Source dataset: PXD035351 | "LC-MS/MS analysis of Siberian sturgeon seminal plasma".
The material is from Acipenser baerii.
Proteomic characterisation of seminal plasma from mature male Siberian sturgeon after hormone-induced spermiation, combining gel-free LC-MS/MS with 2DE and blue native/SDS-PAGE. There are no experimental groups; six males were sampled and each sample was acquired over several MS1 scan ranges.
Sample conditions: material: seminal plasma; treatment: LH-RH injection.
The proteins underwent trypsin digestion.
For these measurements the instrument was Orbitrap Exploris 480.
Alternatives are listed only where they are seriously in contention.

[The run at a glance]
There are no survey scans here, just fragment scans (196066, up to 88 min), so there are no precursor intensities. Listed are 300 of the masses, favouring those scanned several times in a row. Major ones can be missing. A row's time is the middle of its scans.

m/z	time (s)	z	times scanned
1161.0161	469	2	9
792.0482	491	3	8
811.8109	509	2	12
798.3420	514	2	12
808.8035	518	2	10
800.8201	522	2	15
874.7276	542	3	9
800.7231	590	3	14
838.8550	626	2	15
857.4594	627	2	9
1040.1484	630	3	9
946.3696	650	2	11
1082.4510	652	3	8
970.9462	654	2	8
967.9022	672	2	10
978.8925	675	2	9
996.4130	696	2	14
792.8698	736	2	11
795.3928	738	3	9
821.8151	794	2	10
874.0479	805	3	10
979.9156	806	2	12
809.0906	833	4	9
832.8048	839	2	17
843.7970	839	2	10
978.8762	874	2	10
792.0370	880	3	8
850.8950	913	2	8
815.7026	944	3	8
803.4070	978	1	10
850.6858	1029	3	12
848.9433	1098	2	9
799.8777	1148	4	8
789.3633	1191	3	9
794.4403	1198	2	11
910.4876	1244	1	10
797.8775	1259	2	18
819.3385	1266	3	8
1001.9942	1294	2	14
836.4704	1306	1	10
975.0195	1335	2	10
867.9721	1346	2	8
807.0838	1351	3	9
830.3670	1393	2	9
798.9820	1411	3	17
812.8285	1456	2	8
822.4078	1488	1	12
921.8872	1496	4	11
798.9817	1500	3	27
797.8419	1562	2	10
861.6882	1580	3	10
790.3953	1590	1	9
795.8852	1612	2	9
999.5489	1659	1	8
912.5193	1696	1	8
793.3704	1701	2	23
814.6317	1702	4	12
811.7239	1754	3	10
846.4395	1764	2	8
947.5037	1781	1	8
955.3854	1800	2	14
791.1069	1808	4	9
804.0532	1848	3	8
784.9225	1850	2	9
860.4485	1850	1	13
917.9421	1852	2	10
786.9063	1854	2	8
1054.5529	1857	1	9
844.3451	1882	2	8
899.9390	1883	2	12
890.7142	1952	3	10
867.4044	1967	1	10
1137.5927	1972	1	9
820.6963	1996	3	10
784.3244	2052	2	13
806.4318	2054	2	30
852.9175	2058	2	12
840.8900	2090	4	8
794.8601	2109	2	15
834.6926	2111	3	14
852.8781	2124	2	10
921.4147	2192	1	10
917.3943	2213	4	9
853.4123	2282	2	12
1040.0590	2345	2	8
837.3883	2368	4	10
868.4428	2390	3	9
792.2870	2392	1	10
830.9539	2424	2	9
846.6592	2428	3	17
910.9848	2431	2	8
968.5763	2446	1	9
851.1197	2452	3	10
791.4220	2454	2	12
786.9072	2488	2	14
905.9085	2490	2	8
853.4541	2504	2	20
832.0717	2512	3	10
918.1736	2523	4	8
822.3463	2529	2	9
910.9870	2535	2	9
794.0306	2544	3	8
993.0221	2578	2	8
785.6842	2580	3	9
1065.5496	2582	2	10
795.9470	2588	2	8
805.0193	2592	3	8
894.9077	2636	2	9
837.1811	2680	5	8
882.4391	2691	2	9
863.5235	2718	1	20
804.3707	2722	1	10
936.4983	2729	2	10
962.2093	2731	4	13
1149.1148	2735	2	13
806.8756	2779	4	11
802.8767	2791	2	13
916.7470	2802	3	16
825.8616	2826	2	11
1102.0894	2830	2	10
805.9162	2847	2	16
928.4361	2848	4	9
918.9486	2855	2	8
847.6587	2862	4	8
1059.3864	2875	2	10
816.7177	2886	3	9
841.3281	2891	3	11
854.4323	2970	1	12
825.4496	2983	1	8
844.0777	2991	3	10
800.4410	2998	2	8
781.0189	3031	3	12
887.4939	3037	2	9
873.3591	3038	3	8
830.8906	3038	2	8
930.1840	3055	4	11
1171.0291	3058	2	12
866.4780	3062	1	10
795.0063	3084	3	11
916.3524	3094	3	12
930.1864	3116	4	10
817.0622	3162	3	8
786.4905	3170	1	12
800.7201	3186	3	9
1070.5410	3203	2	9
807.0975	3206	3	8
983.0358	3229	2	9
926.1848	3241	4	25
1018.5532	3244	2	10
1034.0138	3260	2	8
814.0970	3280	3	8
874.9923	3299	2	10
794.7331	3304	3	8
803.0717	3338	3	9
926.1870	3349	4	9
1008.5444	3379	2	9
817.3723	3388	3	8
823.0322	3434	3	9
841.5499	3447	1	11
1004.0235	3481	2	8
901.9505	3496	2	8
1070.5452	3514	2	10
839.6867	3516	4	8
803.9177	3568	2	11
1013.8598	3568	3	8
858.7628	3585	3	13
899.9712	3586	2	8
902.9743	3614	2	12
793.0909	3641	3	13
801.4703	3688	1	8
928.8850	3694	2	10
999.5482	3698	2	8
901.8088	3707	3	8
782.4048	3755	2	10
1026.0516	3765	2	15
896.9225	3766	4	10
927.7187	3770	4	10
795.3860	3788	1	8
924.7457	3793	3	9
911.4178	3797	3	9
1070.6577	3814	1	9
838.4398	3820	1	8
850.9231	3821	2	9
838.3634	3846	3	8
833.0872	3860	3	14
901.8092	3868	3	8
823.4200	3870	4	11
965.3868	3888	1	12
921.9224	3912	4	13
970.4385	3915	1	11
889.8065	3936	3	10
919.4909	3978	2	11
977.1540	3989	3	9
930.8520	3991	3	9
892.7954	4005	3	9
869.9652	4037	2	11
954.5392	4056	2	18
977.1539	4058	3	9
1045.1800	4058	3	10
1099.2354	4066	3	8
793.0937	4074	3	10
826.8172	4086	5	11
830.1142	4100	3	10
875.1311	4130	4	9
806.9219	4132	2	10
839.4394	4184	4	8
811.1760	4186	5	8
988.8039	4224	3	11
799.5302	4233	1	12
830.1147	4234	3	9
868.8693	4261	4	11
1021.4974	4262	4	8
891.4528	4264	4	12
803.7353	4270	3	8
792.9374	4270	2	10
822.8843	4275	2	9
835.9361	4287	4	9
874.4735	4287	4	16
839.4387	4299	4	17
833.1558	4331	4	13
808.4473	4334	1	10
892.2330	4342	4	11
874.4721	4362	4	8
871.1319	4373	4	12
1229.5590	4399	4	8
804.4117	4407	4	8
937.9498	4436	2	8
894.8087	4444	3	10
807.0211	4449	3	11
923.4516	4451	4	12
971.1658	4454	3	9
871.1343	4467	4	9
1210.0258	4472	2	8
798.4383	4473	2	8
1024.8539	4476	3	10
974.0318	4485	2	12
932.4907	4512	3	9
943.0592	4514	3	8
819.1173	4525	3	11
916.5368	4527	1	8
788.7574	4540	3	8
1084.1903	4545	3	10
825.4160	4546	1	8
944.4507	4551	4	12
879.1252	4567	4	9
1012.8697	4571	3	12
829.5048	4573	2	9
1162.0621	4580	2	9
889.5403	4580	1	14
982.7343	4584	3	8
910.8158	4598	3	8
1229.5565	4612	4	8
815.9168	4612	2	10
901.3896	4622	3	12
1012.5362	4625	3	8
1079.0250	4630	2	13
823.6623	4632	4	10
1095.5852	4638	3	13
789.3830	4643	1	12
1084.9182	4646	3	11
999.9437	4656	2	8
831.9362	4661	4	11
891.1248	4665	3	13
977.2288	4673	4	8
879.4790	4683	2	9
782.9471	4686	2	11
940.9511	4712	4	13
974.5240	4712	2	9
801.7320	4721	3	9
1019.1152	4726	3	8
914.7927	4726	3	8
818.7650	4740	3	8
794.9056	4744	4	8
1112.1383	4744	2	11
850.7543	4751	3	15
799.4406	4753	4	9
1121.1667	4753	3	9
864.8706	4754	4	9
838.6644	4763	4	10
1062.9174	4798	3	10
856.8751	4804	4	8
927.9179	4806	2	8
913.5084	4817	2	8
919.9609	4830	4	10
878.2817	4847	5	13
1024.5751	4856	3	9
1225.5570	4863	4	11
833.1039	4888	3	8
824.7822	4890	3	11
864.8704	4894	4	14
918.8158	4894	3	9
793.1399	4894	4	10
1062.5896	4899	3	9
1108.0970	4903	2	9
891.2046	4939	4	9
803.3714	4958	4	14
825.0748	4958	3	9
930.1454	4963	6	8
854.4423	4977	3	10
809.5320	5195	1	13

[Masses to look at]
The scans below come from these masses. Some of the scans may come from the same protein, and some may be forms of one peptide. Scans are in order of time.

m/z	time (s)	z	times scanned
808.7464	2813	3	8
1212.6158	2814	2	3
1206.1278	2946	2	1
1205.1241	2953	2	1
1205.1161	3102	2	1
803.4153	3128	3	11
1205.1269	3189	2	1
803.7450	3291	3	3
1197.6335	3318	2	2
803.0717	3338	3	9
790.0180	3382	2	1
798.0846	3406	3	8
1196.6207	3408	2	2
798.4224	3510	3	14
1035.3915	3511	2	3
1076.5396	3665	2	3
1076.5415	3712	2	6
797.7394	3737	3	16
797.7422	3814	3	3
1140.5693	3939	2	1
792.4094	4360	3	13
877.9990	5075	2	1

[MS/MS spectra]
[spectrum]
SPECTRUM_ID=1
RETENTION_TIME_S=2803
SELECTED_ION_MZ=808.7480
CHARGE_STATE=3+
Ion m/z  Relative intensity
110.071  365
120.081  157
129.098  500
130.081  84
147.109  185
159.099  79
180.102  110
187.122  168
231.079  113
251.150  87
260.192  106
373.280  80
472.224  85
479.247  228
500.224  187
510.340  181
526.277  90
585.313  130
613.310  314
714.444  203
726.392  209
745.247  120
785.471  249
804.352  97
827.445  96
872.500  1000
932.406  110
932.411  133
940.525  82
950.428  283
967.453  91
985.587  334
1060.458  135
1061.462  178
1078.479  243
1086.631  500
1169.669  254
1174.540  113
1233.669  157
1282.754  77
Interpreted peaks:
y2 +LK 260.192
y3 +L 373.280
y4 +H 510.340
y7 +AGF 785.471
y8 +S 872.500
y9 +I 985.587
y10 +T 1086.631
y11 +M[+15.9949] 1233.669
b8 950.428
b9 +Q 1078.479
y11-CH4SO 1169.669
y12-CH4SO 1282.754
b2-H2O^2+ 120.081
b7-NH3 804.352
b8-H2O 932.411
b9-H2O 1060.458
b9-NH3 1061.462
b10-NH3 1174.540
internal HL 251.150
imm H 110.071
Peptide matches:
1. QKTTM[+15.9949]TNEQLM[+15.9949]TISAGFHLLK (confidence 99%)
Protein: Serum albumin 2 (EOD39_11471, A0A662YVA5, Acipenser ruthenus)

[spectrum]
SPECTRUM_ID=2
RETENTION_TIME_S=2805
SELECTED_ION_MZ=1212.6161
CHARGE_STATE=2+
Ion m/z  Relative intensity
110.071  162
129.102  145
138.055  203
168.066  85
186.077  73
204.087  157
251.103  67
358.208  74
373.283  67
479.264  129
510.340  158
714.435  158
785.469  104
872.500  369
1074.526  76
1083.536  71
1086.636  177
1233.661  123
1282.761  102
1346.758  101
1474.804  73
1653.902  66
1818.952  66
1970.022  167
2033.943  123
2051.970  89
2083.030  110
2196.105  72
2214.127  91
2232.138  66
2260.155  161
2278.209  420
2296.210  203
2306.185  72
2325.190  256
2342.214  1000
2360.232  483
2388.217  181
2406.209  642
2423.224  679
Same neutral mass as scan 1, in a different charge state and at about the same time. Recurring here: that scan's y3, y4, y7, y8, y10 and y11.
Interpreted peaks:
y3 +LLK 373.283
y4 +H 510.340
y6 +GF 714.435
y7 +A 785.469
y8 +S 872.500
y10 +TI 1086.636
y11 +M[+15.9949] 1233.661
y12 +L 1346.758
y13 +Q 1474.804
y16 +TNE 1818.952
y20 2296.210
b3 +QKT 358.208
b18 2051.970
y1-H2O 129.102
y12-CH4SO 1282.761
y15-CH4SO 1653.902
y20-H2O 2278.209
b18-H2O 2033.943
b19-NH3^2+ 1074.526
b20-CH4SO 2214.127
b20-H2O 2260.155
imm H 110.071
Peptide matches:
1. QKTTM[+15.9949]TNEQLM[+15.9949]TISAGFHLLK (confidence 99%)
Protein: Serum albumin 2 (EOD39_11471, A0A662YVA5, Acipenser ruthenus)

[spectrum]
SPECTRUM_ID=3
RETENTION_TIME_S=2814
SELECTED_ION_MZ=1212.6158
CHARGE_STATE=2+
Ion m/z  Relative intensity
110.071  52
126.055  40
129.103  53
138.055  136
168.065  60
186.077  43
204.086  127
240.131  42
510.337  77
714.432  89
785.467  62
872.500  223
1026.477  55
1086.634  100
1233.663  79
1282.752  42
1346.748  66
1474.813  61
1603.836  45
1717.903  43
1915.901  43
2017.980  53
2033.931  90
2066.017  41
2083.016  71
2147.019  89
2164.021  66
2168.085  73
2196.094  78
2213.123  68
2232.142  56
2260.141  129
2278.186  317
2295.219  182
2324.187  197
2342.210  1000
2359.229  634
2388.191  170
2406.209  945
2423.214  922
Same precursor as scan 2 and at about the same time. Shared peaks include scan 2's y4, y6, y7, y8, y10, y11, y12 and y13.
Interpreted peaks:
y4 510.337
y6 +GF 714.432
y7 +A 785.467
y8 +S 872.500
y10 +TI 1086.634
y11 +M[+15.9949] 1233.663
y12 +L 1346.748
y13 +Q 1474.813
y14 +E 1603.836
y15 +N 1717.903
y19 2168.085
b18^2+ 1026.477
y1-H2O 129.103
y12-CH4SO 1282.752
y20-H2O 2278.186
b2-NH3 240.131
b18-H2O 2033.931
b19-H2O 2147.019
b20-H2O 2260.141
imm H 110.071
Peptide matches:
1. QKTTM[+15.9949]TNEQLM[+15.9949]TISAGFHLLK (confidence 99%)
Protein: Serum albumin 2 (EOD39_11471, A0A662YVA5, Acipenser ruthenus)

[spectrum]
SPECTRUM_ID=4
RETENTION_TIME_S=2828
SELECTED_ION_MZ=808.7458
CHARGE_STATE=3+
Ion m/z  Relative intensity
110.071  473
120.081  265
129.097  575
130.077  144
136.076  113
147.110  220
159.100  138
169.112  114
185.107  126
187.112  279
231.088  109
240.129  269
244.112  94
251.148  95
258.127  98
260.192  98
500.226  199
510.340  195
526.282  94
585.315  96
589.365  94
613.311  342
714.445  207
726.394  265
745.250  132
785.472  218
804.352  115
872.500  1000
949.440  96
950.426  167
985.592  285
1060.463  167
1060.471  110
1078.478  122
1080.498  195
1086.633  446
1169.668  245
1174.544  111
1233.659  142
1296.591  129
The same neutral mass as scan 3, in a different charge state and at about the same time. Recurring here: scan 3's y4, y7, y8, y10 and y11.
Interpreted peaks:
y1 +K 147.110
y2 +L 260.192
y4 +HL 510.340
y7 +AGF 785.472
y8 +S 872.500
y9 +I 985.592
y10 +T 1086.633
y11 +M[+15.9949] 1233.659
b8 950.426
b9 +Q 1078.478
y11-CH4SO 1169.668
b2-H2O^2+ 120.081
b7-NH3 804.352
b9-H2O 1060.471
b10-NH3 1174.544
b17-NH3^2+ 949.440
imm H 110.071
Peptide matches:
1. QKTTM[+15.9949]TNEQLM[+15.9949]TISAGFHLLK (confidence 99%)
Protein: Serum albumin 2 (EOD39_11471, A0A662YVA5, Acipenser ruthenus)

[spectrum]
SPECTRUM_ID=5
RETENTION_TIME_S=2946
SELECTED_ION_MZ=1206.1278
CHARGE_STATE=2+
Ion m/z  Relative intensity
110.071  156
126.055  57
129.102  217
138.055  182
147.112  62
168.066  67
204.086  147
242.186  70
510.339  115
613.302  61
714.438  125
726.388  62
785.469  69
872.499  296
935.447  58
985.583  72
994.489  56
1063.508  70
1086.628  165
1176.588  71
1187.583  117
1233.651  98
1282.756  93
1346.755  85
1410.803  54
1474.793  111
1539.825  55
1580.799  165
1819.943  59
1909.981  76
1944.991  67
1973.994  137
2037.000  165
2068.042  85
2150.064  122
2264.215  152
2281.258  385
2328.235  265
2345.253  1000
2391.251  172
Interpreted peaks:
y1 +K 147.112
y4 +HLL 510.339
y6 +GF 714.438
y7 +A 785.469
y8 +S 872.499
y9 +I 985.583
y10 +T 1086.628
y11 +M[+15.9949] 1233.651
y12 +L 1346.755
y13 +Q 1474.793
y1-H2O 129.102
y2-H2O 242.186
y12-CH4SO 1282.756
y13-CH4SO 1410.803
imm H 110.071
Peptide matches:
1. QKTTMTNEQLM[+15.9949]TISAGFHLLK at M+3 (confidence 90%)
2. QKTTMTN[+0.9840]EQLM[+15.9949]TISAGFHLLK at M+2 (confidence 5%)
Protein: Serum albumin 2 (EOD39_11471, A0A662YVA5, Acipenser ruthenus)

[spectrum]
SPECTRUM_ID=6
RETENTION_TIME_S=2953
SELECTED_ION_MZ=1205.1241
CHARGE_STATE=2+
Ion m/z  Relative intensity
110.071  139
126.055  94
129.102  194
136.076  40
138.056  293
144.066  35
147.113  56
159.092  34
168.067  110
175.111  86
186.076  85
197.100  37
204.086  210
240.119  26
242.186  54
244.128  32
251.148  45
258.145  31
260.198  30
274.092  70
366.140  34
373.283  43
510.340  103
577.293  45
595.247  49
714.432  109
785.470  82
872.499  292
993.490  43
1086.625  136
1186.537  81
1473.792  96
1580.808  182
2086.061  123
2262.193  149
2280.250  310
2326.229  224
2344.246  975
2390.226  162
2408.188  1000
Interpreted peaks:
y1 +K 147.113
y2 +L 260.198
y3 +L 373.283
y4 +H 510.340
y6 +GF 714.432
y7 +A 785.470
y8 +S 872.499
y10 +TI 1086.625
y1-H2O 129.102
y2-H2O 242.186
imm H 110.071
Peptide matches:
1. QKTTMTNEQLM[+15.9949]TISAGFHLLK at M+1 (confidence 45%)
2. QKTTM[+15.9949]TNEQLMTISAGFHLLK at M+1 (confidence 40%)
Protein: Serum albumin 2 (EOD39_11471, A0A662YVA5, Acipenser ruthenus)

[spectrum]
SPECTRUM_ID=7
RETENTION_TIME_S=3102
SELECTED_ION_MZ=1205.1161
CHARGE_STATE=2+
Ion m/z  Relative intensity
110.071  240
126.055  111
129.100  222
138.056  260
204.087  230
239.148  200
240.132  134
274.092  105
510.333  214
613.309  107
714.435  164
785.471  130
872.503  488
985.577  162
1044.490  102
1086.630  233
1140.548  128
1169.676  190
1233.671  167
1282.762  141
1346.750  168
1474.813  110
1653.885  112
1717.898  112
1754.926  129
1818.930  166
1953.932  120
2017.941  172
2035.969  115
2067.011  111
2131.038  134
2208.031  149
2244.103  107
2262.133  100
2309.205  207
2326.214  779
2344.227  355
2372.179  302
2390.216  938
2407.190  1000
Interpreted peaks:
y4 510.333
y6 +GF 714.435
y7 +A 785.471
y8 +S 872.503
y9 +I 985.577
y10 +T 1086.630
y11 +M[+15.9949] 1233.671
y12 +L 1346.750
y13 +Q 1474.813
y15 +NE 1717.898
y16 +T 1818.930
b18 2035.969
b20 +LL 2262.133
y11-CH4SO 1169.676
y12-CH4SO 1282.762
b2-H2O 239.148
b2-NH3 240.132
b9-H2O 1044.490
b18-H2O 2017.941
b19-H2O 2131.038
b20-H2O 2244.103
imm H 110.071
Peptide matches:
1. QKTTMTNEQLM[+15.9949]TISAGFHLLK at M+1 (confidence 99%)
Protein: Serum albumin 2 (EOD39_11471, A0A662YVA5, Acipenser ruthenus)

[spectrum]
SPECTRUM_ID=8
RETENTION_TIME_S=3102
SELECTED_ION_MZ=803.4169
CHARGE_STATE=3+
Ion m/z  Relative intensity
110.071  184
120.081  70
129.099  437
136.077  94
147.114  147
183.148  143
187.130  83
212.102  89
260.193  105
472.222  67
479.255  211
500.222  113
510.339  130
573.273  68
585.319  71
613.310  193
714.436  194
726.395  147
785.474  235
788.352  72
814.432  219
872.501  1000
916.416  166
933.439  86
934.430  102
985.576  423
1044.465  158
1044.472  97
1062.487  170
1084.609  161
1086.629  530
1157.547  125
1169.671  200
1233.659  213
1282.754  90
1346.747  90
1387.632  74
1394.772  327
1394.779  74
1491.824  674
Relative to scan 4, this peptide measures about 15.99 Da lighter. The peaks in common include scan 4's y1, y2, y4, y7, y8, y9, y10 and y11. Shifted by that mass: that scan's b8 to 934.430, b9 to 1062.487.
Interpreted peaks:
y1 +K 147.114
y2 +L 260.193
y4 +HL 510.339
y6 +GF 714.436
y7 +A 785.474
y8 +S 872.501
y9 +I 985.576
y10 +T 1086.629
y11 +M[+15.9949] 1233.659
y12 +L 1346.747
b8 934.430
b9 +Q 1062.487
y11-CH4SO 1169.671
y12-CH4SO 1282.754
b2-H2O^2+ 120.081
b5-NH3 573.273
b7-NH3 788.352
b8-H2O 916.416
b9-H2O 1044.472
b10-H2O 1157.547
imm H 110.071
Peptide matches:
1. QKTTMTNEQLM[+15.9949]TISAGFHLLK (confidence 99%)
Protein: Serum albumin 2 (EOD39_11471, A0A662YVA5, Acipenser ruthenus)

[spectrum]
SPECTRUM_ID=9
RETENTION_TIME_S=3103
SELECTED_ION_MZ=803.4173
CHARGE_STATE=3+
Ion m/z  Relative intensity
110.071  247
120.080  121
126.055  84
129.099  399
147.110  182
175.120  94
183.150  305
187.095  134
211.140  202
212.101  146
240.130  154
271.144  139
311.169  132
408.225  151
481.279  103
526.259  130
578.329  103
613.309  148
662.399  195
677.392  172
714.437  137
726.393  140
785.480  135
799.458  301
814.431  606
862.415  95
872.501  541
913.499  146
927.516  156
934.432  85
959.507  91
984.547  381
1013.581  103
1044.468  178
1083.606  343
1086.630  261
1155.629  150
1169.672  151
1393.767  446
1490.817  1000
The same precursor as scan 8 and at about the same time. Recurring here: that scan's b8, y6, y7, y8 and y10.
Interpreted peaks:
y6 714.437
y7 +A 785.480
y8 +S 872.501
y10 +TI 1086.630
b8 934.432
y11-CH4SO 1169.672
b2-NH3 240.130
b2-H2O^2+ 120.080
b9-H2O 1044.468
imm H 110.071
Peptide matches:
1. QKTTMTNEQLM[+15.9949]TISAGFHLLK (confidence 90%)
Protein: Serum albumin 2 (EOD39_11471, A0A662YVA5, Acipenser ruthenus)
Another precursor seems to contribute: GEMMDLQHGGLFLR/2 at m/z 802.39, with y1 175.120, y6 662.399, y7 799.458, y8 927.516, y10 1155.629

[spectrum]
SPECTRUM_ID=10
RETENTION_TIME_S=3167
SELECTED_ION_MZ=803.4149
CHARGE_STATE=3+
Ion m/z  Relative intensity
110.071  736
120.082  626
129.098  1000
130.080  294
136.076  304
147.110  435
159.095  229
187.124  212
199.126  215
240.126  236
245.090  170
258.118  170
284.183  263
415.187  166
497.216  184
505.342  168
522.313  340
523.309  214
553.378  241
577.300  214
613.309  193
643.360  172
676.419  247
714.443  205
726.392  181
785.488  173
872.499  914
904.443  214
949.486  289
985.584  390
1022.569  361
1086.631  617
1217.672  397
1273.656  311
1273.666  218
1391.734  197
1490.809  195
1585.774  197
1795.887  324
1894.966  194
Same precursor as scan 8. A modification may sit on another residue here, which would move the fragments between the two sites. Recurring here: that scan's y8, y9 and y10.
Interpreted peaks:
y8 872.499
y9 +I 985.584
y10 +T 1086.631
y11 +M 1217.672
imm H 110.071
imm F 120.082
Peptide matches:
1. QKTTM[+15.9949]TNEQLMTISAGFHLLK (confidence 90%)
Protein: Serum albumin 2 (EOD39_11471, A0A662YVA5, Acipenser ruthenus)

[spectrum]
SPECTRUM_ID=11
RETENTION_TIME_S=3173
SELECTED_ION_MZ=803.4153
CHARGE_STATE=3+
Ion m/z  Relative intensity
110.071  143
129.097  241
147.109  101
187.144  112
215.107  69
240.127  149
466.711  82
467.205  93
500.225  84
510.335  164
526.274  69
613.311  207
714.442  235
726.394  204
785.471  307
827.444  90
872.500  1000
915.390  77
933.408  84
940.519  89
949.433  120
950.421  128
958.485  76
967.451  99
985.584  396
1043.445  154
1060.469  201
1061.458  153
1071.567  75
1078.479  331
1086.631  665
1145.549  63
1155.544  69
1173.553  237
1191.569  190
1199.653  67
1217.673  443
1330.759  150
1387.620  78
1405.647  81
Same precursor as scan 10 and at about the same time. The peaks in common include that scan's y8, y9, y10 and y11.
Interpreted peaks:
y3^2+ +LLK 187.144
y7 785.471
y8 +S 872.500
y9 +I 985.584
y10 +T 1086.631
y11 +M 1217.673
y12 +L 1330.759
b8 950.421
b9 +Q 1078.479
b10 +L 1191.569
y11-H2O 1199.653
b8-NH3 933.408
b8-H2O^2+ 466.711
b8-NH3^2+ 467.205
b9-H2O 1060.469
b9-NH3 1061.458
b10-H2O 1173.553
b12-H2O 1405.647
imm H 110.071
Peptide matches:
1. QKTTM[+15.9949]TNEQLMTISAGFHLLK (confidence 99%)
Protein: Serum albumin 2 (EOD39_11471, A0A662YVA5, Acipenser ruthenus)

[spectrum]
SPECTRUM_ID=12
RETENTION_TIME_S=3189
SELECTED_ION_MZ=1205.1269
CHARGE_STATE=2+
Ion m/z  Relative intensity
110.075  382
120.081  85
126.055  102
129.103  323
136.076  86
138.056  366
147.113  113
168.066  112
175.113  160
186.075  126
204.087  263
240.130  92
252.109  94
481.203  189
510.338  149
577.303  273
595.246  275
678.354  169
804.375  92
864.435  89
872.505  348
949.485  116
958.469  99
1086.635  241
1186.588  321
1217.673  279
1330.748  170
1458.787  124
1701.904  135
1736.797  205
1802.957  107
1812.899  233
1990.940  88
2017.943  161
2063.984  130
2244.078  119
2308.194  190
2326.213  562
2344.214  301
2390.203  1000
Interpreted peaks:
y1 +K 147.113
y4 +HLL 510.338
y8 872.505
y10 +TI 1086.635
y11 +M 1217.673
y12 +L 1330.748
y13 +Q 1458.787
y15 +NE 1701.904
y16 +T 1802.957
y1-H2O 129.103
b2-NH3 240.130
b18-H2O 2017.943
b20-H2O 2244.078
imm F 120.081
Peptide matches:
1. QKTTM[+15.9949]TNEQLMTISAGFHLLK at M+1 (confidence 90%)
Protein: Serum albumin 2 (EOD39_11471, A0A662YVA5, Acipenser ruthenus)

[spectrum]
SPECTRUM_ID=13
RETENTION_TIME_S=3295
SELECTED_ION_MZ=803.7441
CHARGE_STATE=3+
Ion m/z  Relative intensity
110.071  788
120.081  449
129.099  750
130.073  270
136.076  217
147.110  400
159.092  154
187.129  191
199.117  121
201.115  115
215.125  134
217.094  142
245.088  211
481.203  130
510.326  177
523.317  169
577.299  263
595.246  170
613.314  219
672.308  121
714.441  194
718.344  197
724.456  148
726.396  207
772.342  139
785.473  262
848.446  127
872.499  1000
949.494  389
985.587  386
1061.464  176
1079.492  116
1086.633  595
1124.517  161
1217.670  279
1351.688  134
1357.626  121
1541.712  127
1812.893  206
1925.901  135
Interpreted peaks:
y1 +K 147.110
y6 714.441
y7 +A 785.473
y8 +S 872.499
y9 +I 985.587
y10 +T 1086.633
y11 +M 1217.670
b2-H2O^2+ 120.081
b9-H2O 1061.464
imm H 110.071
Peptide matches:
1. QKTTM[+15.9949]TN[+0.9840]EQLMTISAGFHLLK (confidence 35%)
2. QKTTM[+15.9949]TNEQLMTISAGFHLLK at M+1 (confidence 25%)
3. QKTTM[+15.9949]TNEQ[+0.9840]LMTISAGFHLLK (confidence 15%)
4. Q[+0.9840]KTTM[+15.9949]TNEQLMTISAGFHLLK (confidence 15%)
Protein: Serum albumin 2 (EOD39_11471, A0A662YVA5, Acipenser ruthenus)

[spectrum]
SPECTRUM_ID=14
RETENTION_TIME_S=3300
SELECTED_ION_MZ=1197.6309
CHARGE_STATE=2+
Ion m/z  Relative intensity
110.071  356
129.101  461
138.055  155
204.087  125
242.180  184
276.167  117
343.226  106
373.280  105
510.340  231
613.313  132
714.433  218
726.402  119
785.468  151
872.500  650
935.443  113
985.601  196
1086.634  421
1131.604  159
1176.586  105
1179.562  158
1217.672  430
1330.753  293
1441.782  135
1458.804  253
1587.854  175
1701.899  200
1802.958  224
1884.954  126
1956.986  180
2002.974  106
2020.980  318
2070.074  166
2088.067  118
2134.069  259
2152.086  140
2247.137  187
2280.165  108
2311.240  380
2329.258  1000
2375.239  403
Interpreted peaks:
y3 +LLK 373.280
y4 +H 510.340
y6 +GF 714.433
y7 +A 785.468
y8 +S 872.500
y10 +TI 1086.634
y11 +M 1217.672
y12 +L 1330.753
y13 +Q 1458.804
y14 +E 1587.854
y15 +N 1701.899
y16 +T 1802.958
y1-H2O 129.101
y13-NH3 1441.782
y20-NH3 2247.137
imm H 110.071
Peptide matches:
1. QKTTMTNEQLMTISAGFHLLK at M+2 (confidence 99%)
Protein: Serum albumin 2 (EOD39_11471, A0A662YVA5, Acipenser ruthenus)

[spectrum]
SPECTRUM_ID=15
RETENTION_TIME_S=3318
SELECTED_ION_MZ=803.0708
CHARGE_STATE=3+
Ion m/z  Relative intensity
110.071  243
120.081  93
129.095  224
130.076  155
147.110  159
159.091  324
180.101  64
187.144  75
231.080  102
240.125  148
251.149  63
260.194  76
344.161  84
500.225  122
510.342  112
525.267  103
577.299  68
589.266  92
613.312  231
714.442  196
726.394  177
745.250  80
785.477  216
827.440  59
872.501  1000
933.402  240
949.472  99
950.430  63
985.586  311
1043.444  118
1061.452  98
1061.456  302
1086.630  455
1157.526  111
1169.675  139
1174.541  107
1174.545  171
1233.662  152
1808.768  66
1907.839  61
Relative to scan 10, this peptide measures about 1.03 Da lighter. The peaks in common include that scan's y8, y9 and y10.
Interpreted peaks:
y1 +K 147.110
y2 +L 260.194
y3^2+ +L 187.144
y4 +H 510.342
y6 +GF 714.442
y7 +A 785.477
y8 +S 872.501
y9 +I 985.586
y10 +T 1086.630
y11 +M[+15.9949] 1233.662
b5 589.266
b8 +TNE 933.402
b9 +Q 1061.456
b10 +L 1174.541
y11-CH4SO 1169.675
b5-CH4SO 525.267
b9-H2O 1043.444
b10-NH3 1157.526
internal HL 251.149
imm H 110.071
imm F 120.081
Peptide matches:
1. [-17.0265]-QKTTM[+15.9949]TNEQLM[+15.9949]TISAGFHLLK (confidence 99%)
Protein: Serum albumin 2 (EOD39_11471, A0A662YVA5, Acipenser ruthenus)

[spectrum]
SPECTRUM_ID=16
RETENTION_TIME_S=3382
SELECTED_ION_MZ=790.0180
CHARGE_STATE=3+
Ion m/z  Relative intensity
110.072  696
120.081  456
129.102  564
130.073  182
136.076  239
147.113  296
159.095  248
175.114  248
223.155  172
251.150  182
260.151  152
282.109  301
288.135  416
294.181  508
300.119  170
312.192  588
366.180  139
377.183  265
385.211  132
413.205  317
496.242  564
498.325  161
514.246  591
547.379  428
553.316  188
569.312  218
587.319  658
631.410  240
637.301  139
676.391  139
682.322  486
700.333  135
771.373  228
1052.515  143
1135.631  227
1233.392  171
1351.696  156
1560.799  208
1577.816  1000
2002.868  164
Interpreted peaks:
y1 +K 147.113
y10 1135.631
y17 2002.868
b2 +HL 251.150
b3 +D 366.180
b10 1233.392
y1-H2O 129.102
a2 223.155
imm H 110.072
imm F 120.081
Peptide matches:
1. HLDPDMC[+45.9877]DMEPKELFATTTK (confidence 50%)
Protein: Serum albumin 2 (EOD39_11471, A0A662YVA5, Acipenser ruthenus), if the peptide is right

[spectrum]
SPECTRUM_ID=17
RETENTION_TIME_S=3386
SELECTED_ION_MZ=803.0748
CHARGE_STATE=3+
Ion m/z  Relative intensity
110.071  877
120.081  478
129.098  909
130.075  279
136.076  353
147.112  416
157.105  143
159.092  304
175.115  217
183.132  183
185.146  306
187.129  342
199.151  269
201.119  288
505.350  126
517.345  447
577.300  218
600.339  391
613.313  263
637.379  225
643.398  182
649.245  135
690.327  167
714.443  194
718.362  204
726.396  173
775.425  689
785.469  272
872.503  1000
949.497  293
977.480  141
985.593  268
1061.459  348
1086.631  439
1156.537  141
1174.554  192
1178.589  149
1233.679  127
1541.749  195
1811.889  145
The same precursor as scan 15. The peaks in common include that scan's b10, y1, y6, y7, y8, y9, y10 and y11.
Interpreted peaks:
y1 +K 147.112
y6 714.443
y7 +A 785.469
y8 +S 872.503
y9 +I 985.593
y10 +T 1086.631
y11 +M[+15.9949] 1233.679
b6 690.327
b9 +NEQ 1061.459
b10 +L 1174.554
b10-H2O 1156.537
imm H 110.071
imm F 120.081
Peptide matches:
1. [-17.0265]-QKTTM[+15.9949]TNEQLM[+15.9949]TISAGFHLLK (confidence 90%)
Protein: Serum albumin 2 (EOD39_11471, A0A662YVA5, Acipenser ruthenus)

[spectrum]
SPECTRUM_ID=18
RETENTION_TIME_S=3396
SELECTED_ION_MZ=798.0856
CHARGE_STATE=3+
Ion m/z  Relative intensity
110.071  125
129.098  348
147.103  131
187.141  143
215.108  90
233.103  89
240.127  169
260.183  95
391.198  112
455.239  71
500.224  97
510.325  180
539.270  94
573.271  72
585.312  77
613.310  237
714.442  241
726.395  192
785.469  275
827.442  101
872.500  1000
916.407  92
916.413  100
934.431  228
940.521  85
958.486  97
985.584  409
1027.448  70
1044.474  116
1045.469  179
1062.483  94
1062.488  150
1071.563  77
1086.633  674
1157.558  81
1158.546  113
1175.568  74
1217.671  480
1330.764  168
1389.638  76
Compared with scan 10, this peptide measures about 15.99 Da lighter. The peaks in common include that scan's y8, y9, y10 and y11.
Interpreted peaks:
y7 785.469
y8 +S 872.500
y9 +I 985.584
y10 +T 1086.633
y11 +M 1217.671
y12 +L 1330.764
b8 934.431
b9 +Q 1062.488
b10 +L 1175.568
y17-H2O^2+ 958.486
b5-NH3 573.271
b8-H2O 916.413
b9-H2O 1044.474
b9-NH3 1045.469
b10-H2O 1157.558
b10-NH3 1158.546
b12-H2O 1389.638
internal GFHL 455.239
imm H 110.071
Peptide matches:
1. QKTTMTNEQLMTISAGFHLLK (confidence 90%)
Protein: Serum albumin 2 (EOD39_11471, A0A662YVA5, Acipenser ruthenus)

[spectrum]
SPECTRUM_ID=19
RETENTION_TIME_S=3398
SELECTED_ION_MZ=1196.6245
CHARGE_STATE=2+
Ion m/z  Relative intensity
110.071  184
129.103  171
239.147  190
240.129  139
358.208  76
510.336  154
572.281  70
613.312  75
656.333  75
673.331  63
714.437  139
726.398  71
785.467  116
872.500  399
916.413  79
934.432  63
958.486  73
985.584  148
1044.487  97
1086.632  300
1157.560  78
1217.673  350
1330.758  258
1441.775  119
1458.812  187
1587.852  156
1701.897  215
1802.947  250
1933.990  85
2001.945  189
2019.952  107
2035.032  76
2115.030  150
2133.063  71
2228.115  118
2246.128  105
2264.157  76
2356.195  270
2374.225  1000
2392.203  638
The same neutral mass as scan 18, at another charge and at about the same time. The peaks in common include that scan's b8, y7, y8, y9, y10, y11 and y12.
Interpreted peaks:
y4 510.336
y6 +GF 714.437
y7 +A 785.467
y8 +S 872.500
y9 +I 985.584
y10 +T 1086.632
y11 +M 1217.673
y12 +L 1330.758
y13 +Q 1458.812
y14 +E 1587.852
y15 +N 1701.897
y16 +T 1802.947
y17 +M 1933.990
y18 +T 2035.032
y20 +KT 2264.157
b3 +QKT 358.208
b8 934.432
b18 2019.952
b19 +L 2133.063
b20 +L 2246.128
y1-H2O 129.103
y13-NH3 1441.775
y17-H2O^2+ 958.486
b2-H2O 239.147
b5-H2O 572.281
b6-H2O 673.331
b8-H2O 916.413
b9-H2O 1044.487
b10-H2O 1157.560
b18-H2O 2001.945
b19-H2O 2115.030
b20-H2O 2228.115
imm H 110.071
Peptide matches:
1. QKTTMTNEQLMTISAGFHLLK (confidence 99%)
Protein: Serum albumin 2 (EOD39_11471, A0A662YVA5, Acipenser ruthenus)

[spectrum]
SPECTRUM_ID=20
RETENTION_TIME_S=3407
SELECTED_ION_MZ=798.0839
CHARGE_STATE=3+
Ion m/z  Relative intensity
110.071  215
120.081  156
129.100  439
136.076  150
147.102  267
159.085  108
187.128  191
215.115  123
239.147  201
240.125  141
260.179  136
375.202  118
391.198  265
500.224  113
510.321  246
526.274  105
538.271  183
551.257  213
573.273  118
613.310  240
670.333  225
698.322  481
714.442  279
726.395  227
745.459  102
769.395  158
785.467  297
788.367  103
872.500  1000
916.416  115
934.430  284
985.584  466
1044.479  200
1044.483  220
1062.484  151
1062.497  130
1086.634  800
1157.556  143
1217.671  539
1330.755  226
The same neutral mass as scan 19, in a different charge state and at about the same time. Recurring here: that scan's b8, y7, y8, y9, y10, y11 and y12.
Interpreted peaks:
y7 785.467
y8 +S 872.500
y9 +I 985.584
y10 +T 1086.634
y11 +M 1217.671
y12 +L 1330.755
b8 934.430
b9 +Q 1062.484
b2-H2O 239.147
b2-H2O^2+ 120.081
b5-NH3 573.273
b7-NH3 788.367
b8-H2O 916.416
b9-H2O 1044.479
b10-H2O 1157.556
imm H 110.071
Peptide matches:
1. QKTTMTNEQLMTISAGFHLLK (confidence 90%)
Protein: Serum albumin 2 (EOD39_11471, A0A662YVA5, Acipenser ruthenus)

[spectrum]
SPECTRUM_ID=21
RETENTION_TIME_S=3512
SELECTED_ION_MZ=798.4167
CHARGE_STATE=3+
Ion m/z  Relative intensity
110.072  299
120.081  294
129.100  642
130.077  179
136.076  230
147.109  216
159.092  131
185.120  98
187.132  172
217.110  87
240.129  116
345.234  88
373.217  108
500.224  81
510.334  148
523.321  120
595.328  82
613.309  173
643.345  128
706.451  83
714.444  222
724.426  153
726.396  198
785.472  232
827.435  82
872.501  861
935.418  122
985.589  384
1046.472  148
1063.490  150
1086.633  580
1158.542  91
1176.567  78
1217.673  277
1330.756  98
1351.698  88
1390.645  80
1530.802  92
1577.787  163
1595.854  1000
Interpreted peaks:
y4 510.334
y6 +GF 714.444
y7 +A 785.472
y8 +S 872.501
y9 +I 985.589
y10 +T 1086.633
y11 +M 1217.673
y12 +L 1330.756
b8 935.418
b9 +Q 1063.490
b10 +L 1176.567
b2-H2O^2+ 120.081
b10-H2O 1158.542
b12-H2O 1390.645
imm H 110.072
Peptide matches:
1. QKTTMTN[+0.9840]EQLMTISAGFHLLK (confidence 45%)
2. Q[+0.9840]KTTMTNEQLMTISAGFHLLK (confidence 35%)
Protein: Serum albumin 2 (EOD39_11471, A0A662YVA5, Acipenser ruthenus), if the peptide is right

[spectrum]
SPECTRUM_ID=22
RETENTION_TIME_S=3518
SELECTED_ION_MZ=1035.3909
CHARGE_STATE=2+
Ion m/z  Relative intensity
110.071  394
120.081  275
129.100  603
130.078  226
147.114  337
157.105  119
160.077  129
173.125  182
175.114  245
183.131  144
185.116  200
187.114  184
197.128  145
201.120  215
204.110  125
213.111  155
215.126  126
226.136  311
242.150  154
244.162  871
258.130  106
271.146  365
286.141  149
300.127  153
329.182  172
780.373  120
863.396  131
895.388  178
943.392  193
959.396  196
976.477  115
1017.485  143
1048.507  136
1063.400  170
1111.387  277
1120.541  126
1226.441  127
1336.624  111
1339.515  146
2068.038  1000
Interpreted peaks:
y1 +K 147.114
y2 +P 244.162
y9 1111.387
y10 +D 1226.441
y11 +L 1339.515
b8 959.396
b7-CH4SO 780.373
imm H 110.071
imm F 120.081
Peptide matches:
1. SPDM[+15.9949]FHLDPDMC[+45.9877]DMEPK (confidence 70%)
Protein: Serum albumin 2 (EOD39_11471, A0A662YVA5, Acipenser ruthenus), if the peptide is right

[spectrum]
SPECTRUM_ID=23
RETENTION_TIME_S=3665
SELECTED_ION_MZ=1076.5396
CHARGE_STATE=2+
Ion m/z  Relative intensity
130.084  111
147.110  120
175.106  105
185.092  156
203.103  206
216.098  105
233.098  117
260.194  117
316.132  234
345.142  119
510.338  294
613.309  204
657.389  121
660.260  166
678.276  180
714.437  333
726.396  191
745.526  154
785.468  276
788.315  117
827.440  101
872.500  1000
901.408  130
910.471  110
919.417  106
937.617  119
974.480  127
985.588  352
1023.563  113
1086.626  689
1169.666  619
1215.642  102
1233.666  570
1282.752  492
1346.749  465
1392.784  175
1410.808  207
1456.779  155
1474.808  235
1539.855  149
Compared with scan 10, the neutral mass is about 256.16 Da lighter. Recurring here: scan 10's y8, y9 and y10.
Interpreted peaks:
y1 +K 147.110
y2 +L 260.194
y4 +HL 510.338
y6 +GF 714.437
y7 +A 785.468
y8 +S 872.500
y9 +I 985.588
y10 +T 1086.626
y11 +M[+15.9949] 1233.666
y12 +L 1346.749
y13 +Q 1474.808
b2 +TT 203.103
b6 678.276
b8 +QL 919.417
y1-NH3 130.084
y11-CH4SO 1169.666
y11-H2O 1215.642
y12-CH4SO 1282.752
y13-CH4SO 1410.808
y13-H2O 1456.779
y14-CH4SO 1539.855
b2-H2O 185.092
b3-H2O 316.132
b6-H2O 660.260
b7-H2O 788.315
b8-H2O 901.408
a2 175.106
internal TN 216.098
internal TNE 345.142
Peptide matches:
1. TTMTNEQLM[+15.9949]TISAGFHLLK (confidence 99%)
Protein: Serum albumin 2 (EOD39_11471, A0A662YVA5, Acipenser ruthenus)

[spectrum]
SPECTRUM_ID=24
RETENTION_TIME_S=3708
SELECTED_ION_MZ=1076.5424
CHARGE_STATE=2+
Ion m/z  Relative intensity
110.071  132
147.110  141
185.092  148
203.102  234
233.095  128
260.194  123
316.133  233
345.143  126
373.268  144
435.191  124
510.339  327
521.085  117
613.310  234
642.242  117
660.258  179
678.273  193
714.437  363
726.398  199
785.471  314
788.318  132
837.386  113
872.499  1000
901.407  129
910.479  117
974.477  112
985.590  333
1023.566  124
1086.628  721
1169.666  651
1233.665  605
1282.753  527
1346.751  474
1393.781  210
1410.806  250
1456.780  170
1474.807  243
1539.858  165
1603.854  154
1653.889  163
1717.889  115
Same precursor as scan 23. Shared peaks include that scan's y6, y7, y8, y9, y10, y11, y12 and y13.
Interpreted peaks:
y1 +K 147.110
y2 +L 260.194
y4 +HL 510.339
y6 +GF 714.437
y7 +A 785.471
y8 +S 872.499
y9 +I 985.590
y10 +T 1086.628
y11 +M[+15.9949] 1233.665
y12 +L 1346.751
y13 +Q 1474.807
y14 +E 1603.854
y15 +N 1717.889
b2 +TT 203.102
b4 +MT 435.191
b6 +NE 678.273
y11-CH4SO 1169.666
y12-CH4SO 1282.753
y13-CH4SO 1410.806
y13-H2O 1456.780
y14-CH4SO 1539.858
y15-CH4SO 1653.889
b2-H2O 185.092
b3-H2O 316.133
b6-H2O 660.258
b7-H2O 788.318
b8-H2O 901.407
internal TM 233.095
internal TNE 345.143
imm H 110.071
Peptide matches:
1. TTMTNEQLM[+15.9949]TISAGFHLLK (confidence 99%)
Protein: Serum albumin 2 (EOD39_11471, A0A662YVA5, Acipenser ruthenus)

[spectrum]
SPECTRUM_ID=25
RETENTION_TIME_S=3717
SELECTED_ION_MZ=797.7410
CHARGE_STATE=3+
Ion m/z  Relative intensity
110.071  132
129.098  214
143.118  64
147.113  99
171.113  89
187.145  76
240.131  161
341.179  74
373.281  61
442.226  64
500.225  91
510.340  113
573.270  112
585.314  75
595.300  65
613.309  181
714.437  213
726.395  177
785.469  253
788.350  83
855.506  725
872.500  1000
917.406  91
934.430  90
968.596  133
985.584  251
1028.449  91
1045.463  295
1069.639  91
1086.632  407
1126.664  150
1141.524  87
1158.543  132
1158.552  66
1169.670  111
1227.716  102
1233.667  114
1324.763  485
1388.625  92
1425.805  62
Compared with scan 15, the neutral mass is about 15.99 Da lighter. Shared peaks include that scan's y3^2+, y4, y6, y7, y8, y9, y10 and y11. Shifted by that mass: that scan's b5 to 573.270, b8 to 917.406, b9 to 1045.463, b10 to 1158.543.
Interpreted peaks:
y1 +K 147.113
y3 +LL 373.281
y3^2+ 187.145
y4 +H 510.340
y6 +GF 714.437
y7 +A 785.469
y8 +S 872.500
y9 +I 985.584
y10 +T 1086.632
y11 +M[+15.9949] 1233.667
b3 +[-17.0265]-QKT 341.179
b4 +T 442.226
b5 +M 573.270
b8 +TNE 917.406
b9 +Q 1045.463
b10 +L 1158.543
y11-CH4SO 1169.670
b10-NH3 1141.524
b12-H2O 1388.625
imm H 110.071
Peptide matches:
1. [-17.0265]-QKTTMTNEQLM[+15.9949]TISAGFHLLK (confidence 99%)
Protein: Serum albumin 2 (EOD39_11471, A0A662YVA5, Acipenser ruthenus)

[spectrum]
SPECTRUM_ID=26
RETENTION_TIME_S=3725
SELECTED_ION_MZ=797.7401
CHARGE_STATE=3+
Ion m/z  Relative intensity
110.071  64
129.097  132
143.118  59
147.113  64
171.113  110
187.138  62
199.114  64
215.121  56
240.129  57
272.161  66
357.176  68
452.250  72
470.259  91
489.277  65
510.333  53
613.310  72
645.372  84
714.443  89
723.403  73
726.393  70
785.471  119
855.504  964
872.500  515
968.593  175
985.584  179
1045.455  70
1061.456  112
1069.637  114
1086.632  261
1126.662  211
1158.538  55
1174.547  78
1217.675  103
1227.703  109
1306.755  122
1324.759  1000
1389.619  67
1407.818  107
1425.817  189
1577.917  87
The same precursor as scan 25 and at about the same time. A modification may sit on another residue here, which would move the fragments between the two sites. Recurring here: scan 25's y1, y7, y8, y9 and y10.
Interpreted peaks:
y1 +K 147.113
y7 785.471
y8 +S 872.500
y9 +I 985.584
y10 +T 1086.632
y11 +M 1217.675
b9 1061.456
b10 +L 1174.547
b12-NH3 1389.619
internal ISA 272.161
imm H 110.071
Peptide matches:
1. [-17.0265]-QKTTM[+15.9949]TNEQLMTISAGFHLLK (confidence 90%)
Protein: Serum albumin 2 (EOD39_11471, A0A662YVA5, Acipenser ruthenus)

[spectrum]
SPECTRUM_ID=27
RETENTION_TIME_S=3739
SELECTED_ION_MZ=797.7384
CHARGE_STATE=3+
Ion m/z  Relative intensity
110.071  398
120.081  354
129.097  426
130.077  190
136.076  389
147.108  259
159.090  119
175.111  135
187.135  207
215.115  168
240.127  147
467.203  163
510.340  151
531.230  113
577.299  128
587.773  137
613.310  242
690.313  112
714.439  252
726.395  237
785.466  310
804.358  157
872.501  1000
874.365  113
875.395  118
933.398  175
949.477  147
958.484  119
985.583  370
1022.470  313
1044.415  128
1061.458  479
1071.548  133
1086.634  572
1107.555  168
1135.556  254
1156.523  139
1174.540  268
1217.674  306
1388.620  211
Same precursor as scan 26 and at about the same time. Recurring here: that scan's b9, b10, y7, y8, y9, y10 and y11.
Interpreted peaks:
y4 510.340
y6 +GF 714.439
y7 +A 785.466
y8 +S 872.501
y9 +I 985.583
y10 +T 1086.634
y11 +M 1217.674
b6 690.313
b7 +N 804.358
b8 +E 933.398
b8^2+ 467.203
b9 +Q 1061.458
b9^2+ 531.230
b10 +L 1174.540
b10^2+ 587.773
b10-H2O 1156.523
b12-H2O 1388.620
imm H 110.071
imm F 120.081
Peptide matches:
1. [-17.0265]-QKTTM[+15.9949]TNEQLMTISAGFHLLK (confidence 99%)
Protein: Serum albumin 2 (EOD39_11471, A0A662YVA5, Acipenser ruthenus)

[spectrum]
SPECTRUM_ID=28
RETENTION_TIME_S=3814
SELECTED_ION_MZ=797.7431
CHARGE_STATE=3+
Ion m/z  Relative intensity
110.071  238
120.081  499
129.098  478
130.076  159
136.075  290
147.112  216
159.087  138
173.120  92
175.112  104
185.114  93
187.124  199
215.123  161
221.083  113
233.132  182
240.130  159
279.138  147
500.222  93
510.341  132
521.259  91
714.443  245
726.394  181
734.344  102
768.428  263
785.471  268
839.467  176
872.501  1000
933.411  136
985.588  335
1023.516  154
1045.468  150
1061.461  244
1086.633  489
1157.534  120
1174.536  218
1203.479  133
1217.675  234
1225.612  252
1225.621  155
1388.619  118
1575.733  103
Same precursor as scan 25, but 2 min later. A modification may sit on another residue here, which would move the fragments between the two sites. The peaks in common include scan 25's y1, y4, y6, y7, y8, y9 and y10.
Interpreted peaks:
y1 +K 147.112
y4 +HLL 510.341
y6 +GF 714.443
y7 +A 785.471
y8 +S 872.501
y9 +I 985.588
y10 +T 1086.633
y11 +M 1217.675
b2 +[-17.0265]-QK 240.130
b8 933.411
b9 +Q 1061.461
b10 +L 1174.536
b10-NH3 1157.534
b12-H2O 1388.619
imm H 110.071
imm F 120.081
Peptide matches:
1. [-17.0265]-QKTTM[+15.9949]TNEQLMTISAGFHLLK (confidence 99%)
Protein: Serum albumin 2 (EOD39_11471, A0A662YVA5, Acipenser ruthenus)

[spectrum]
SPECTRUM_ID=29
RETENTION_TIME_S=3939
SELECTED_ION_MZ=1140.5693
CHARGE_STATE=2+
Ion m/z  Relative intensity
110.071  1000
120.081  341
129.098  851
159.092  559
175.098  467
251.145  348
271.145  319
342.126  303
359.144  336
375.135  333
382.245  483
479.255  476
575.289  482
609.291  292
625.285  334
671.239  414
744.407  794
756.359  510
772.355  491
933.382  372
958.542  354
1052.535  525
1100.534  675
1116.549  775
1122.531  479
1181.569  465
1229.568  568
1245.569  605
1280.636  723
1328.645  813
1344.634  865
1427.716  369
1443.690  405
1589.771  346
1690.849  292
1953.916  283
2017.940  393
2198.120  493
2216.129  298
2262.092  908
Interpreted peaks:
y3 +HLL 382.245
y7 744.407
y9 +TI 958.542
y14 1589.771
y15 +T 1690.849
b18-H2O 2017.940
imm H 110.071
imm F 120.081
Peptide matches:
1. QKTTMTNEQLM[+15.9949]TISAGFHLL (confidence 80%)
2. QKTTM[+15.9949]TNEQLMTISAGFHLL (confidence 5%)
Protein: Serum albumin 2 (EOD39_11471, A0A662YVA5, Acipenser ruthenus)

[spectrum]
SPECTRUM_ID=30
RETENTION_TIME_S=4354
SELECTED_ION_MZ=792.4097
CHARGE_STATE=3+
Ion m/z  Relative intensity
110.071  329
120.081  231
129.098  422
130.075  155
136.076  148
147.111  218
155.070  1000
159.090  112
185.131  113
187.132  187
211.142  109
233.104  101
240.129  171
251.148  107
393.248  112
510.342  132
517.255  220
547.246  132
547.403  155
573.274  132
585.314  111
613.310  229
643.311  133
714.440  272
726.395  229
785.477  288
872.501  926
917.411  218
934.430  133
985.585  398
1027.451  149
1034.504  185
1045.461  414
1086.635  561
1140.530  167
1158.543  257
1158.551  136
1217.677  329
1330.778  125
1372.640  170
Against scan 27, the neutral mass is about 15.99 Da lighter. Recurring here: scan 27's y4, y6, y7, y8, y9, y10 and y11. Moved by the same mass: that scan's b8 to 917.411, b9 to 1045.461, b10 to 1158.543.
Interpreted peaks:
y1 +K 147.111
y4 +HLL 510.342
y6 +GF 714.440
y7 +A 785.477
y8 +S 872.501
y9 +I 985.585
y10 +T 1086.635
y11 +M 1217.677
y12 +L 1330.778
b5 573.274
b8 +TNE 917.411
b9 +Q 1045.461
b10 +L 1158.543
b9-H2O 1027.451
b10-H2O 1140.530
b12-H2O 1372.640
imm H 110.071
imm F 120.081
Peptide matches:
1. [-17.0265]-QKTTMTNEQLMTISAGFHLLK (confidence 99%)
Protein: Serum albumin 2 (EOD39_11471, A0A662YVA5, Acipenser ruthenus)

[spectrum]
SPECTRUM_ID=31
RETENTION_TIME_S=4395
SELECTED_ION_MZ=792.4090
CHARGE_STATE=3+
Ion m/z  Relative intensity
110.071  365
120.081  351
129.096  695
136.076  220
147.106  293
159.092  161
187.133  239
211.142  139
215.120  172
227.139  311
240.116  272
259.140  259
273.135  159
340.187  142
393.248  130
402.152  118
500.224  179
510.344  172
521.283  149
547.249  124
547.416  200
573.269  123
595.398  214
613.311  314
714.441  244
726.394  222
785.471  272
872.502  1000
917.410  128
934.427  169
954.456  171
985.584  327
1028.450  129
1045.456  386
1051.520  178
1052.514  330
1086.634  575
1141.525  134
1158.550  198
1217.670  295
Same precursor as scan 30. Shared peaks include scan 30's b10, y4, y6, y7, y8, y9, y10 and y11.
Interpreted peaks:
y4 510.344
y6 +GF 714.441
y7 +A 785.471
y8 +S 872.502
y9 +I 985.584
y10 +T 1086.634
y11 +M 1217.670
b5 573.269
b8 +TNE 917.410
b9 +Q 1045.456
b10 +L 1158.550
b9-NH3 1028.450
b10-NH3 1141.525
imm H 110.071
imm F 120.081
Peptide matches:
1. [-17.0265]-QKTTMTNEQLMTISAGFHLLK (confidence 99%)
Protein: Serum albumin 2 (EOD39_11471, A0A662YVA5, Acipenser ruthenus)

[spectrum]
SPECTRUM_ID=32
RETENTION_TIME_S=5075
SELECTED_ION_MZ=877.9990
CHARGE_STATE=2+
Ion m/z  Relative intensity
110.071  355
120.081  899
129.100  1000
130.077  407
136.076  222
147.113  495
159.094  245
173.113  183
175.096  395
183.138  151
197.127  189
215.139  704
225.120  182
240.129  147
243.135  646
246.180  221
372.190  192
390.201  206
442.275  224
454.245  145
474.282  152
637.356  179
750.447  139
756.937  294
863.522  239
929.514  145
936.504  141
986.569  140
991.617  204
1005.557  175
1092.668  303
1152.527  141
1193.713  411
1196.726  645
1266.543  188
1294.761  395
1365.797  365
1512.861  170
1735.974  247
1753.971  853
Interpreted peaks:
y1 +K 147.113
y2 +V 246.180
y5 +YDL 637.356
y7 +LL 863.522
y8 +K 991.617
y9 +T 1092.668
y10 +T 1193.713
y11 +T 1294.761
y12 +A 1365.797
y13 +F 1512.861
y13^2+ 756.937
b2 +EL 243.135
b3 +F 390.201
b9 1005.557
b2-H2O 225.120
b3-H2O 372.190
a2 215.139
imm F 120.081
imm Y 136.076
Peptide matches:
1. ELFATTTKLLYDLVK (confidence 99%)
Protein: Serum albumin 2 (EOD39_11471, A0A662YVA5, Acipenser ruthenus)

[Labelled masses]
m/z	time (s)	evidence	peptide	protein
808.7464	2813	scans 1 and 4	QKTTM[+15.9949]TNEQLM[+15.9949]TISAGFHLLK	Serum albumin 2 (A0A662YVA5)
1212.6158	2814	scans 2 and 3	QKTTM[+15.9949]TNEQLM[+15.9949]TISAGFHLLK	Serum albumin 2 (A0A662YVA5)
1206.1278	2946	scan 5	QKTTMTNEQLM[+15.9949]TISAGFHLLK at M+3	Serum albumin 2 (A0A662YVA5)
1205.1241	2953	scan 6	QKTTMTNEQLM[+15.9949]TISAGFHLLK at M+1 (site uncertain)	Serum albumin 2 (A0A662YVA5)
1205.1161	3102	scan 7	QKTTMTNEQLM[+15.9949]TISAGFHLLK at M+1	Serum albumin 2 (A0A662YVA5)
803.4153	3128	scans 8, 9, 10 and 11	QKTTM[+15.9949]TNEQLMTISAGFHLLK	Serum albumin 2 (A0A662YVA5)
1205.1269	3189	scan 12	QKTTM[+15.9949]TNEQLMTISAGFHLLK at M+1	Serum albumin 2 (A0A662YVA5)
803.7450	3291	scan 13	QKTTM[+15.9949]TN[+0.9840]EQLMTISAGFHLLK (modification uncertain)	Serum albumin 2 (A0A662YVA5)
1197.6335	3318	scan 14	QKTTMTNEQLMTISAGFHLLK at M+2	Serum albumin 2 (A0A662YVA5)
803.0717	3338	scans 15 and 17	[-17.0265]-QKTTM[+15.9949]TNEQLM[+15.9949]TISAGFHLLK	Serum albumin 2 (A0A662YVA5)
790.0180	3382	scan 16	HLDPDMC[+45.9877]DMEPKELFATTTK (only a guess)	Serum albumin 2 (A0A662YVA5), if the peptide is right
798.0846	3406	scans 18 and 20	QKTTMTNEQLMTISAGFHLLK	Serum albumin 2 (A0A662YVA5)
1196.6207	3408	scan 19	QKTTMTNEQLMTISAGFHLLK	Serum albumin 2 (A0A662YVA5)
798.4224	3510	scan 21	QKTTMTN[+0.9840]EQLMTISAGFHLLK (only a guess)	Serum albumin 2 (A0A662YVA5), if the peptide is right
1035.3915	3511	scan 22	SPDM[+15.9949]FHLDPDMC[+45.9877]DMEPK (uncertain)	Serum albumin 2 (A0A662YVA5), if the peptide is right
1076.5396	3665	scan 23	TTMTNEQLM[+15.9949]TISAGFHLLK	Serum albumin 2 (A0A662YVA5)
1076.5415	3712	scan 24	TTMTNEQLM[+15.9949]TISAGFHLLK	Serum albumin 2 (A0A662YVA5)
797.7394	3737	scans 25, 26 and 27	[-17.0265]-QKTTMTNEQLM[+15.9949]TISAGFHLLK	Serum albumin 2 (A0A662YVA5)
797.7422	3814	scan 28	[-17.0265]-QKTTM[+15.9949]TNEQLMTISAGFHLLK	Serum albumin 2 (A0A662YVA5)
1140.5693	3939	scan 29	QKTTMTNEQLM[+15.9949]TISAGFHLL (site uncertain)	Serum albumin 2 (A0A662YVA5)
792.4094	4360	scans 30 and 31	[-17.0265]-QKTTMTNEQLMTISAGFHLLK	Serum albumin 2 (A0A662YVA5)
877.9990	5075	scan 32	ELFATTTKLLYDLVK	Serum albumin 2 (A0A662YVA5)

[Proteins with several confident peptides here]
- Scans 1, 2, 3, 4, 5, 6, 7, 8, 9, 10, 11, 12, 13, 14, 15, 17, 18, 19, 20, 23, 24, 25, 26, 27, 28, 29, 30, 31 and 32: 4 peptides of Serum albumin 2 (EOD39_11471, A0A662YVA5, Acipenser ruthenus). These scans cover residues 584-619 of its 690 residues. Scans 16, 21 and 22 may belong here too.